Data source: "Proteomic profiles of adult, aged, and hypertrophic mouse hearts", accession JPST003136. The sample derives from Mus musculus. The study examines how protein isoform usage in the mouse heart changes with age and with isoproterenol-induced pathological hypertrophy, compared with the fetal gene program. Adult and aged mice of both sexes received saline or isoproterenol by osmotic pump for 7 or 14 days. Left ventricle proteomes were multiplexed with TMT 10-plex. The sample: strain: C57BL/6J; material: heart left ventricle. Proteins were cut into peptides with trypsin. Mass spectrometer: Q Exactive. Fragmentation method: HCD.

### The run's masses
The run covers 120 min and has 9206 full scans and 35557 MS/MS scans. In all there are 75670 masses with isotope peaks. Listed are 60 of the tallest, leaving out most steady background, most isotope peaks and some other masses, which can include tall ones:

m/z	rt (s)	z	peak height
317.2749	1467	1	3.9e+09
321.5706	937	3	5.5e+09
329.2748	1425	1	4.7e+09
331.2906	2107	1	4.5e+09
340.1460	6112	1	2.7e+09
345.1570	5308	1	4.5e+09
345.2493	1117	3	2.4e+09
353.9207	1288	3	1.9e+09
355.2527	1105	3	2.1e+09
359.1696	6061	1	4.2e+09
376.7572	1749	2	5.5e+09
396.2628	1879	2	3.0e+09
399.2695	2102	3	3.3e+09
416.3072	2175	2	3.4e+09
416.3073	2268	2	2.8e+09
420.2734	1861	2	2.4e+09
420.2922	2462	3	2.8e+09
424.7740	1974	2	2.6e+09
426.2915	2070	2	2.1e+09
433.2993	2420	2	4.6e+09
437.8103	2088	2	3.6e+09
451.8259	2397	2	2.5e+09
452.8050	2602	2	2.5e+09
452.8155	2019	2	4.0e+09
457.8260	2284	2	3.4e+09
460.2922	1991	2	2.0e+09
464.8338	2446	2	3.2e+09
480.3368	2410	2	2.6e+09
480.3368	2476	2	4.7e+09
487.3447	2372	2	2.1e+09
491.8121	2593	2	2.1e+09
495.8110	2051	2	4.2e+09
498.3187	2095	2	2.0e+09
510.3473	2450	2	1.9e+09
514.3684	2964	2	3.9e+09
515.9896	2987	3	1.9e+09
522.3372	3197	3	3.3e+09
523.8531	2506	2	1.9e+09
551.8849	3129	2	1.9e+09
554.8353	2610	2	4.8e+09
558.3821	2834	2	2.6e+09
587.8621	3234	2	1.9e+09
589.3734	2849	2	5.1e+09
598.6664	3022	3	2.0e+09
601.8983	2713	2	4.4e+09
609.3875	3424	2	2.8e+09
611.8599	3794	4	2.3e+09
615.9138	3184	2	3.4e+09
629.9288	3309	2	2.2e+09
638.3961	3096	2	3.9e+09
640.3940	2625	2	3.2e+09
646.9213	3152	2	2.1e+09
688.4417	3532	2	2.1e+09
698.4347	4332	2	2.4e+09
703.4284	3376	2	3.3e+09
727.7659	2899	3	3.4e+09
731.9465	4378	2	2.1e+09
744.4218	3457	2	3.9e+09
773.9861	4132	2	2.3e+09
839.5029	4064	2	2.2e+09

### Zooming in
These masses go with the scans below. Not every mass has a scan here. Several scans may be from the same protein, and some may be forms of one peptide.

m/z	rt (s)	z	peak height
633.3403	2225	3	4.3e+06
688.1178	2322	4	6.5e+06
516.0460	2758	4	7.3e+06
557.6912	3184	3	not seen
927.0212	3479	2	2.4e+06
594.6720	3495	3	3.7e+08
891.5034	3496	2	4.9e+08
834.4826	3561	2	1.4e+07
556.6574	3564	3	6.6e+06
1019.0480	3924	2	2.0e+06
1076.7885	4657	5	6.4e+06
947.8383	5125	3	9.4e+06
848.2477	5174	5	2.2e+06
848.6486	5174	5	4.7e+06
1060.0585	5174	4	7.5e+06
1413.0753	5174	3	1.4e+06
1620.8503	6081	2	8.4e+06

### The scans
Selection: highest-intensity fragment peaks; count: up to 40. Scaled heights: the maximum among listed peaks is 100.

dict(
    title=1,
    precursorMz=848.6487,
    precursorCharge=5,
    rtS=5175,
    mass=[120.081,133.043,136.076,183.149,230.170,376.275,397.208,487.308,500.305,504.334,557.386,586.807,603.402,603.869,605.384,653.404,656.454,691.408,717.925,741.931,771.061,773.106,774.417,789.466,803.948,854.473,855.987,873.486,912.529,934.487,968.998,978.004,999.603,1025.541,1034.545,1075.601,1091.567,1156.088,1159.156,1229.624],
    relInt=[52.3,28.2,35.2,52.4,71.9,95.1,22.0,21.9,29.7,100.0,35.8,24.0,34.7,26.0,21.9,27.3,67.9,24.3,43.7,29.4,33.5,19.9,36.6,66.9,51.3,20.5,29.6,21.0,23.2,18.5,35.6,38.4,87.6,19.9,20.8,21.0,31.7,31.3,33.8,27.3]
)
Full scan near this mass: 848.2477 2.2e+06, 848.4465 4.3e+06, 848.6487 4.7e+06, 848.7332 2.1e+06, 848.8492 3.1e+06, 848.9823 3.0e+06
What each peak is: {"376.275": "y1", "504.334": "y2", "603.402": "y3", "789.466": "y5", "999.603": "y7", "500.305": "y7^2", "603.869": "b6^2", "653.404": "b7^2", "717.925": "b8^2", "803.948": "b10^2", "854.473": "b11^2", "934.487": "b12^2", "978.004": "b13^2", "1034.545": "b14^2", "1091.567": "b15^2", "1156.088": "b16^2", "1229.624": "b17^2", "487.308": "y2-NH3", "968.998": "b13-H2O^2", "1025.541": "b14-H2O^2", "397.208": "internal PIGE", "120.081": "Imm-F", "133.043": "Imm-C(cam)", "136.076": "Imm-Y", "230.170": "cleaved tag"}
Best match: [+229.1629]-MFILDK[+229.1629]VEGDTC[+57.0215]SLNEFSITGSTYAPIGEVQK[+229.1629] with an M+2 precursor
Posterior probability: 99%
Lower-ranked matches: n/a
Protein: Sarcoplasmic/endoplasmic reticulum calcium ATPase 2 (Atp2a2, O55143)

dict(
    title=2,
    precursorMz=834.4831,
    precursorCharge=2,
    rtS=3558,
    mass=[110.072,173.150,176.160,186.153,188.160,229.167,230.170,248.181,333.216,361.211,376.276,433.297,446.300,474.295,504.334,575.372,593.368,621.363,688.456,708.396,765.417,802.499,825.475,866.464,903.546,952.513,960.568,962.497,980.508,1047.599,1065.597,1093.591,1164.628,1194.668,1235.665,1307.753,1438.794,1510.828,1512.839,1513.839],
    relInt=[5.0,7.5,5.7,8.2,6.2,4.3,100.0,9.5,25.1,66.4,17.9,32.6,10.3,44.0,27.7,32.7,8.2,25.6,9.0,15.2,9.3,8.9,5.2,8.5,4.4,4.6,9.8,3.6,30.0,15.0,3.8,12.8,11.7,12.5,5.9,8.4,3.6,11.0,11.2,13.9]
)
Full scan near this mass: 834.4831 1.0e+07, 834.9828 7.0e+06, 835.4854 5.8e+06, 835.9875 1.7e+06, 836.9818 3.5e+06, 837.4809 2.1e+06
What each peak is: {"376.276": "y1", "433.297": "y2", "504.334": "y3", "575.372": "y4", "688.456": "y5", "802.499": "y6", "903.546": "y7", "960.568": "y8", "1047.599": "y9", "1194.668": "y10", "1307.753": "y11", "361.211": "b1", "474.295": "b2", "621.363": "b3", "708.396": "b4", "765.417": "b5", "866.464": "b6", "980.508": "b7", "1093.591": "b8", "1164.628": "b9", "1235.665": "b10", "962.497": "b7-H2O", "333.216": "a1", "446.300": "a2", "593.368": "a3", "952.513": "a7", "1065.597": "a8", "825.475": "precursor-H2O^2", "230.170": "cleaved tag"}
Best match: [+229.1629]-MLFSGTNIAAGK[+229.1629]
Posterior probability: 99%
Lower-ranked matches: n/a
Protein: Sarcoplasmic/endoplasmic reticulum calcium ATPase 2 (Atp2a2, O55143) (or a close relative)

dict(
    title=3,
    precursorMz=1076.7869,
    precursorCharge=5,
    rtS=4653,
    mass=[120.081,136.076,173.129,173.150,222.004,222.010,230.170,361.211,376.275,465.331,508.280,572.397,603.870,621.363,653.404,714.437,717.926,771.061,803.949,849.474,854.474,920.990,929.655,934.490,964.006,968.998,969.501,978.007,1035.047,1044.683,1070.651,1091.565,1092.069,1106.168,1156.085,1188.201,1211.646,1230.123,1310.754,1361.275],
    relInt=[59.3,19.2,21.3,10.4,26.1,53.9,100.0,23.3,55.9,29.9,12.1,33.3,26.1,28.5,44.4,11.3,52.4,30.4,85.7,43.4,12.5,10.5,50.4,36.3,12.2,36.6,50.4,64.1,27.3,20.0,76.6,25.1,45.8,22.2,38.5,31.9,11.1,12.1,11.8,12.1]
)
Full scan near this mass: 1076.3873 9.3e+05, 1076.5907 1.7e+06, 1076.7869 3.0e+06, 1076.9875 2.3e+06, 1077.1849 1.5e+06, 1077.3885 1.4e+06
What each peak is: {"376.275": "y1", "572.397": "y3", "929.655": "y4", "465.331": "y4^2", "1044.683": "y5", "1070.651": "y13^2", "1106.168": "y14^2", "361.211": "b1", "508.280": "b2", "621.363": "b3", "849.474": "b5", "603.870": "b6^2", "653.404": "b7^2", "717.926": "b8^2", "803.949": "b10^2", "854.474": "b11^2", "934.490": "b12^2", "978.007": "b13^2", "1091.565": "b15^2", "1156.085": "b16^2", "968.998": "b13-H2O^2", "714.437": "internal EVQK[+229.1629]", "120.081": "Imm-F", "136.076": "Imm-Y", "230.170": "cleaved tag", "969.501": "b13-H2O^2 13C", "1092.069": "b15^2 13C"}
Best match: [+229.1629]-MFILDK[+229.1629]VEGDTC[+57.0215]SLNEFSITGSTYAPIGEVQK[+229.1629]DDK[+229.1629]PVK[+229.1629] with an M+2 precursor
Posterior probability: 95%
Lower-ranked matches: n/a
Protein: Sarcoplasmic/endoplasmic reticulum calcium ATPase 2 (Atp2a2, O55143)

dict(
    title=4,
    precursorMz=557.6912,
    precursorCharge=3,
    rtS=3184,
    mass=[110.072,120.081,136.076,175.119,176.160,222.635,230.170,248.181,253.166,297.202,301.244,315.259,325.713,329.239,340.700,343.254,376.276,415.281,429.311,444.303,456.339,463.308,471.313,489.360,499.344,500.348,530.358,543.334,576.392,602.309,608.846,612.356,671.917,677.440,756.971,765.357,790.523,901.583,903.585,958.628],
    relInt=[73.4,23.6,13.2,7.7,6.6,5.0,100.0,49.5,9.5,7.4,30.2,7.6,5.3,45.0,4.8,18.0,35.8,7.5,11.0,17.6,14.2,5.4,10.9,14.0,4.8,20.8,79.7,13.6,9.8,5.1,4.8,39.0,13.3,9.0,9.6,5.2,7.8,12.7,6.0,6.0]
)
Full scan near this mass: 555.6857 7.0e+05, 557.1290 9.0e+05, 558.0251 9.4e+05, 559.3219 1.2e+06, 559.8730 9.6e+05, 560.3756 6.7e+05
What each peak is: {"376.276": "y1", "489.360": "y2", "576.392": "y3", "677.440": "y4", "790.523": "y5", "530.358": "y7^2", "671.917": "y10^2", "329.239": "b1", "612.356": "b4", "301.244": "a1", "230.170": "cleaved tag"}
Best match: [+229.1629]-VPADIRLTSIK[+229.1629]
Posterior probability: 99%
Lower-ranked matches: n/a
Protein: Sarcoplasmic/endoplasmic reticulum calcium ATPase 2 (Atp2a2, O55143)

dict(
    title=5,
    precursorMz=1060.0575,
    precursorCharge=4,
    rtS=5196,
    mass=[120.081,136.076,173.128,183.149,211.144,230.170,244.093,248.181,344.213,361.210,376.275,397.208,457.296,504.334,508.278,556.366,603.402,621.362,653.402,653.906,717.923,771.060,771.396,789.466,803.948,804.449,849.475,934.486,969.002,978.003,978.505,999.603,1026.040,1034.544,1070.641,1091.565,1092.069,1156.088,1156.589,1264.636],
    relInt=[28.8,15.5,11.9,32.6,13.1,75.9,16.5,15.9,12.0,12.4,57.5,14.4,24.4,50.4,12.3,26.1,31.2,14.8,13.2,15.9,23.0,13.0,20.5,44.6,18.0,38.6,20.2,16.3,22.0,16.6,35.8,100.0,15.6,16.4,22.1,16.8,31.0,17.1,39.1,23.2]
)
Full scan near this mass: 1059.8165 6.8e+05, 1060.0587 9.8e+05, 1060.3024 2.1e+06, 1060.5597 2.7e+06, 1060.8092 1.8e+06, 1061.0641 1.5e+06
What each peak is: {"376.275": "y1", "504.334": "y2", "603.402": "y3", "789.466": "y5", "999.603": "y7", "1070.641": "y8", "361.210": "b1", "508.278": "b2", "621.362": "b3", "849.475": "b5", "653.402": "b7^2", "717.923": "b8^2", "803.948": "b10^2", "934.486": "b12^2", "978.003": "b13^2", "1034.544": "b14^2", "1091.565": "b15^2", "1156.088": "b16^2", "969.002": "b13-H2O^2", "1026.040": "b14-NH3^2", "1264.636": "b18-NH3^2", "183.149": "internal PI-CO", "211.144": "internal PI", "244.093": "internal NE", "397.208": "internal PIGE", "120.081": "Imm-F", "136.076": "Imm-Y", "230.170": "cleaved tag", "653.906": "b7^2 13C", "978.505": "b13^2 13C", "1092.069": "b15^2 13C", "1156.589": "b16^2 13C"}
Best match: [+229.1629]-MFILDK[+229.1629]VEGDTC[+57.0215]SLNEFSITGSTYAPIGEVQK[+229.1629]
Posterior probability: 99%
Lower-ranked matches: n/a
Protein: Sarcoplasmic/endoplasmic reticulum calcium ATPase 2 (Atp2a2, O55143)

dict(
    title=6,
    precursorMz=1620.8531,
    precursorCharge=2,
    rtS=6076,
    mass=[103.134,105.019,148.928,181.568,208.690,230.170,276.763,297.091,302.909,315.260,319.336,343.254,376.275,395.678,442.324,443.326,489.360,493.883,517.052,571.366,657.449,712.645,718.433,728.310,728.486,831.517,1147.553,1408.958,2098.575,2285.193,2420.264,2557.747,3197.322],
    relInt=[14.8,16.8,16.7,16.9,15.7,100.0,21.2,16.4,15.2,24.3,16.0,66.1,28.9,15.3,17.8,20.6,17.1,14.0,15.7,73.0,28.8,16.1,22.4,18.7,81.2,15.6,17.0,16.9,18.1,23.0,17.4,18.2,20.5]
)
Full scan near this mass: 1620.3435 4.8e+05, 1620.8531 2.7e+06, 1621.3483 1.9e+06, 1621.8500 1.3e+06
What each peak is: {"376.275": "y1", "489.360": "y2", "657.449": "y4", "728.486": "y5", "343.254": "b1", "442.324": "b2", "571.366": "b3", "718.433": "b4", "831.517": "b5", "315.260": "a1", "230.170": "cleaved tag"}
Best match: [+229.1629]-IVEFLQSFDEITAMTGDGVNDAPALK[+229.1629] with an M+1 precursor
Posterior probability: 90%
Lower-ranked matches: n/a
Protein: Sarcoplasmic/endoplasmic reticulum calcium ATPase 2 (Atp2a2, O55143)

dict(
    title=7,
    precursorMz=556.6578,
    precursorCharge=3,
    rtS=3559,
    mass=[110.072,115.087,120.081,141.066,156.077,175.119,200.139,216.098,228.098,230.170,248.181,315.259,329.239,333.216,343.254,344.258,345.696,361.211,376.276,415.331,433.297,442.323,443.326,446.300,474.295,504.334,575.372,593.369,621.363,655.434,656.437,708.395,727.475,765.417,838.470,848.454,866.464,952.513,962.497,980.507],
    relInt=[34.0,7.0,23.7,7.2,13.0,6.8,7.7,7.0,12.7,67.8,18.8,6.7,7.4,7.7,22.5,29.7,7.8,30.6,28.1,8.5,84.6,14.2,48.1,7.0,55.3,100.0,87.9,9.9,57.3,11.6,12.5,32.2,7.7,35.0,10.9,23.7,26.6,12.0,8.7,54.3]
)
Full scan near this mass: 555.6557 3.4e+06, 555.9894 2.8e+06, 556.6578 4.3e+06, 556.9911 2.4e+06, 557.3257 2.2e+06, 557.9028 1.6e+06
The same neutral mass as scan 2, in a different charge state and at about the same time. Recurring here: scan 2's b4, b5, b6, b7, y1, y2, y3 and y4.
What each peak is: {"376.276": "y1", "433.297": "y2", "504.334": "y3", "575.372": "y4", "361.211": "b1", "474.295": "b2", "621.363": "b3", "708.395": "b4", "765.417": "b5", "866.464": "b6", "980.507": "b7", "848.454": "b6-H2O", "962.497": "b7-H2O", "333.216": "a1", "446.300": "a2", "593.369": "a3", "838.470": "a6", "952.513": "a7", "216.098": "internal TN", "120.081": "Imm-F", "230.170": "cleaved tag"}
Best match: [+229.1629]-MLFSGTNIAAGK[+229.1629]
Posterior probability: 99%
Lower-ranked matches: n/a
Protein: Sarcoplasmic/endoplasmic reticulum calcium ATPase 2 (Atp2a2, O55143) (or a close relative)

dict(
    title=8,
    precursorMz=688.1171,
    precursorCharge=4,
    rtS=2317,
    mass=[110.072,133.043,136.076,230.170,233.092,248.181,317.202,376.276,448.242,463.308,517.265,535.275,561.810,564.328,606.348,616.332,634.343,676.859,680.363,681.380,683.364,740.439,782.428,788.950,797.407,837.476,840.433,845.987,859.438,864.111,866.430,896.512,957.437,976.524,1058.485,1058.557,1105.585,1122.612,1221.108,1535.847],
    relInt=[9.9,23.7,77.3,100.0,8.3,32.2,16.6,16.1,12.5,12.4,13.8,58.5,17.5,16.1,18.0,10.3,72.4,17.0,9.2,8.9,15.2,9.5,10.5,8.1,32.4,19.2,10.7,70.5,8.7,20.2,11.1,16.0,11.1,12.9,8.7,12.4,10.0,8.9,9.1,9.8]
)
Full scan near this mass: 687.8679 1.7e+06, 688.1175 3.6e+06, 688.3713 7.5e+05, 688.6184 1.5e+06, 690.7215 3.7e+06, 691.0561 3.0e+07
What each peak is: {"376.276": "y1", "463.308": "y2", "681.380": "y4", "782.428": "y5", "1122.612": "y8", "561.810": "y8^2", "740.439": "y9^2", "845.987": "y11^2", "564.328": "y11^3", "896.512": "y12^2", "976.524": "y13^2", "317.202": "b1", "448.242": "b2", "535.275": "b3", "634.343": "b4", "797.407": "b5", "957.437": "b6", "1058.485": "b7", "1105.585": "y8-NH3", "788.950": "y10-NH3^2", "837.476": "y11-NH3^2", "517.265": "b3-H2O", "616.332": "b4-H2O", "606.348": "a4", "683.364": "precursor-H2O^4", "133.043": "Imm-C(cam)", "136.076": "Imm-Y", "230.170": "cleaved tag"}
Best match: [+229.1629]-SMSVYC[+57.0215]TPNK[+229.1629]PSRTSMSK[+229.1629] with an M+1 precursor
Posterior probability: 99%
Lower-ranked matches: n/a
Protein: Sarcoplasmic/endoplasmic reticulum calcium ATPase 2 (Atp2a2, O55143)

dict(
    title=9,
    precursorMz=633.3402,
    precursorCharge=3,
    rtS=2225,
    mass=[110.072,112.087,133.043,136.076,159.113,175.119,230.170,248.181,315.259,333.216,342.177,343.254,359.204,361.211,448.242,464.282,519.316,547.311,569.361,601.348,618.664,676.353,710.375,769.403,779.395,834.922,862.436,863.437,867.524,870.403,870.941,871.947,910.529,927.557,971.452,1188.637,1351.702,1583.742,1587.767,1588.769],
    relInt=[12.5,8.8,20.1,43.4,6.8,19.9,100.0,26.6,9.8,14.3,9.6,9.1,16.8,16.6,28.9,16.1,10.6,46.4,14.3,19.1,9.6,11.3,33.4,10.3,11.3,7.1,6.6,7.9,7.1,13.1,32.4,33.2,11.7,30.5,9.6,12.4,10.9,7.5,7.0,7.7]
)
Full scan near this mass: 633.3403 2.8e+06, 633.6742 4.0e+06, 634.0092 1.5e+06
What each peak is: {"175.119": "y1", "359.204": "y3", "927.557": "y6", "464.282": "y6^2", "1188.637": "y8", "1351.702": "y9", "676.353": "y9^2", "769.403": "y11^2", "361.211": "b1", "448.242": "b2", "547.311": "b3", "710.375": "b4", "870.403": "b5", "971.452": "b6", "342.177": "y3-NH3", "910.529": "y6-NH3", "333.216": "a1", "519.316": "a3", "569.361": "internal PNK[+229.1629]", "112.087": "Imm-R-NH3", "133.043": "Imm-C(cam)", "136.076": "Imm-Y", "230.170": "cleaved tag"}
Best match: [+229.1629]-MSVYC[+57.0215]TPNK[+229.1629]PSR
Posterior probability: 99%
Lower-ranked matches: n/a
Protein: Sarcoplasmic/endoplasmic reticulum calcium ATPase 2 (Atp2a2, O55143)

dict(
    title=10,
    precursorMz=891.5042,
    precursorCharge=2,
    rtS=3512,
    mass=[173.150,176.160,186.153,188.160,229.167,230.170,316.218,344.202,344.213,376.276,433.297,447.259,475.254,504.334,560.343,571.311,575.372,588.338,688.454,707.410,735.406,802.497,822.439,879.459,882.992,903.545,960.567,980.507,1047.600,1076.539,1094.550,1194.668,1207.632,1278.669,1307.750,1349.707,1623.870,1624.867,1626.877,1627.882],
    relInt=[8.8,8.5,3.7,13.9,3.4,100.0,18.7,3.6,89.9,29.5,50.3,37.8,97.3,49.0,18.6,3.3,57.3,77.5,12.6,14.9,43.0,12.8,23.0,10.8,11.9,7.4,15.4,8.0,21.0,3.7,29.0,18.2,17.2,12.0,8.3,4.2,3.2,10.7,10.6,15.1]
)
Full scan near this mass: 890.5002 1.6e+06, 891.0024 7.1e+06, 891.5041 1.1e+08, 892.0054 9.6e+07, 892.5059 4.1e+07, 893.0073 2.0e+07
Relative to scan 2, this peptide measures about 114.04 Da heavier. Recurring here: scan 2's y4, y5, y6, y7, y8, y9, y10 and y11. Moved by the same mass: scan 2's b1 to 475.254 (b2 here), b2 to 588.338 (b3 here), b3 to 735.406 (b4 here), b4 to 822.439 (b5 here), b5 to 879.459 (b6 here).
What each peak is: {"376.276": "y1", "433.297": "y2", "504.334": "y3", "575.372": "y4", "688.454": "y5", "802.497": "y6", "903.545": "y7", "960.567": "y8", "1047.600": "y9", "1194.668": "y10", "1307.750": "y11", "344.213": "b1", "475.254": "b2", "588.338": "b3", "735.406": "b4", "822.439": "b5", "879.459": "b6", "980.507": "b7", "1094.550": "b8", "1207.632": "b9", "1278.669": "b10", "1349.707": "b11", "571.311": "b3-NH3", "1076.539": "b8-H2O", "316.218": "a1", "447.259": "a2", "560.343": "a3", "707.410": "a4", "882.992": "precursor-NH3^2", "230.170": "cleaved tag"}
Best match: [+229.1629]-NMLFSGTNIAAGK[+229.1629]
Posterior probability: 99%
Lower-ranked matches: n/a
Protein: Sarcoplasmic/endoplasmic reticulum calcium ATPase 2 (Atp2a2, O55143) (or a close relative)

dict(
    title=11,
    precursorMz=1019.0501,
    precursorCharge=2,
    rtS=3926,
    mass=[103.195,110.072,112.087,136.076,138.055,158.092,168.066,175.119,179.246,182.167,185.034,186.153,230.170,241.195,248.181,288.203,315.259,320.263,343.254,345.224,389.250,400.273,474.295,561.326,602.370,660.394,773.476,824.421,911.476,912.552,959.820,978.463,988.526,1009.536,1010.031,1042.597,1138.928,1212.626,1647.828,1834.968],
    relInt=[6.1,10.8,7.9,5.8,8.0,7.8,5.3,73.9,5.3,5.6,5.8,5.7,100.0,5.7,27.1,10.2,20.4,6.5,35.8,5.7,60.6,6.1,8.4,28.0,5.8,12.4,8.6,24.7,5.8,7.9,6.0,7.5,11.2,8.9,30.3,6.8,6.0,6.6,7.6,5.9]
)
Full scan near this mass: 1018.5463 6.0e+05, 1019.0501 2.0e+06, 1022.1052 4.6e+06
What each peak is: {"175.119": "y1", "288.203": "y2", "389.250": "y3", "978.463": "y9", "343.254": "b1", "474.295": "b2", "561.326": "b3", "660.394": "b4", "773.476": "b5", "1647.828": "b13", "824.421": "b13^2", "158.092": "y1-NH3", "912.552": "b6-NH3", "315.259": "a1", "1009.536": "precursor-H2O^2", "1010.031": "precursor-NH3^2", "112.087": "Imm-R-NH3", "230.170": "cleaved tag"}
Best match: [+229.1629]-IMSVIREWGSGSDTLR with an M+1 precursor
Posterior probability: 99%
Lower-ranked matches: n/a
Protein: Sarcoplasmic/endoplasmic reticulum calcium ATPase 2 (Atp2a2, O55143)

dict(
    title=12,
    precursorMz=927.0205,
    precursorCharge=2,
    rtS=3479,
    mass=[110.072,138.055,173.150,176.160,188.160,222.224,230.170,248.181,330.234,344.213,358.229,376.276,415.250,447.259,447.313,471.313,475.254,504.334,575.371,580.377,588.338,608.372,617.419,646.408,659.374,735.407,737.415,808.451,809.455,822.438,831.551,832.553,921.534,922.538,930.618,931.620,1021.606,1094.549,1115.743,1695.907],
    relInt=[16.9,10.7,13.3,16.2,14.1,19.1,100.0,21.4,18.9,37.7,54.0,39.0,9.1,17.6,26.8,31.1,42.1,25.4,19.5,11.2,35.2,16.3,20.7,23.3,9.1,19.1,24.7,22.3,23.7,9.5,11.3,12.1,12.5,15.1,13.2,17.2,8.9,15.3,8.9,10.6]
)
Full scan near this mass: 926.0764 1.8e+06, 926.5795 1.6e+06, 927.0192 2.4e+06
Against scan 10, this peptide measures about 71.03 Da heavier. Shared peaks include scan 10's b1, b2, b3, b4, b5 and b8. Moved by the same mass: that scan's y1 to 447.313 (y2 here), y2 to 504.334 (y3 here), y3 to 575.371 (y4 here), y4 to 646.408 (y5 here).
What each peak is: {"447.313": "y2", "504.334": "y3", "575.371": "y4", "646.408": "y5", "344.213": "b1", "475.254": "b2", "588.338": "b3", "735.407": "b4", "822.438": "b5", "1094.549": "b8", "447.259": "a2", "230.170": "cleaved tag"}
Best match: [+229.1629]-NMLFSGTNIAAGK[+229.1629]A
Posterior probability: 99%
Lower-ranked matches: n/a
Protein: Sarcoplasmic/endoplasmic reticulum calcium ATPase 2 (Atp2a2, O55143) (or a close relative)

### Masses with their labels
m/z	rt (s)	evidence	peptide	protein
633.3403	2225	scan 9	[+229.1629]-MSVYC[+57.0215]TPNK[+229.1629]PSR	Atp2a2
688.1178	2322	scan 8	[+229.1629]-SMSVYC[+57.0215]TPNK[+229.1629]PSRTSMSK[+229.1629] with an M+1 precursor	Atp2a2
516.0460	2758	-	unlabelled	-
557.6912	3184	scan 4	[+229.1629]-VPADIRLTSIK[+229.1629]	Atp2a2
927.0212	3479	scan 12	[+229.1629]-NMLFSGTNIAAGK[+229.1629]A	Atp2a2 (or a close relative)
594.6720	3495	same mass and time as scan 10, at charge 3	[+229.1629]-NMLFSGTNIAAGK[+229.1629]	Atp2a2 (or a close relative)
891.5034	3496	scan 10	[+229.1629]-NMLFSGTNIAAGK[+229.1629]	Atp2a2 (or a close relative)
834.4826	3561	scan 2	[+229.1629]-MLFSGTNIAAGK[+229.1629]	Atp2a2 (or a close relative)
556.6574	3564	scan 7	[+229.1629]-MLFSGTNIAAGK[+229.1629]	Atp2a2 (or a close relative)
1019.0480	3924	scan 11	[+229.1629]-IMSVIREWGSGSDTLR with an M+1 precursor	Atp2a2
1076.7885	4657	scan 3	[+229.1629]-MFILDK[+229.1629]VEGDTC[+57.0215]SLNEFSITGSTYAPIGEVQK[+229.1629]DDK[+229.1629]PVK[+229.1629] with an M+2 precursor	Atp2a2
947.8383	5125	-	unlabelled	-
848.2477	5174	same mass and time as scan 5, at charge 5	[+229.1629]-MFILDK[+229.1629]VEGDTC[+57.0215]SLNEFSITGSTYAPIGEVQK[+229.1629]	Atp2a2
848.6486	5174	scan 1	[+229.1629]-MFILDK[+229.1629]VEGDTC[+57.0215]SLNEFSITGSTYAPIGEVQK[+229.1629] with an M+2 precursor	Atp2a2
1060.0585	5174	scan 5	[+229.1629]-MFILDK[+229.1629]VEGDTC[+57.0215]SLNEFSITGSTYAPIGEVQK[+229.1629]	Atp2a2
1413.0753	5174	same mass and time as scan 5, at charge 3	[+229.1629]-MFILDK[+229.1629]VEGDTC[+57.0215]SLNEFSITGSTYAPIGEVQK[+229.1629]	Atp2a2
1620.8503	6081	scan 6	[+229.1629]-IVEFLQSFDEITAMTGDGVNDAPALK[+229.1629] with an M+1 precursor	Atp2a2

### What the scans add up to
- Scans 1, 2, 3, 4, 5, 6, 7, 8, 9, 10, 11 and 12: 10 peptides of Sarcoplasmic/endoplasmic reticulum calcium ATPase 2 (Atp2a2, O55143). These scans cover residues 159-169, 206-219, 366-403, 493-510, 544-559 and 686-711 of its 1044 residues. 3 of the peptides could also come from a close relative.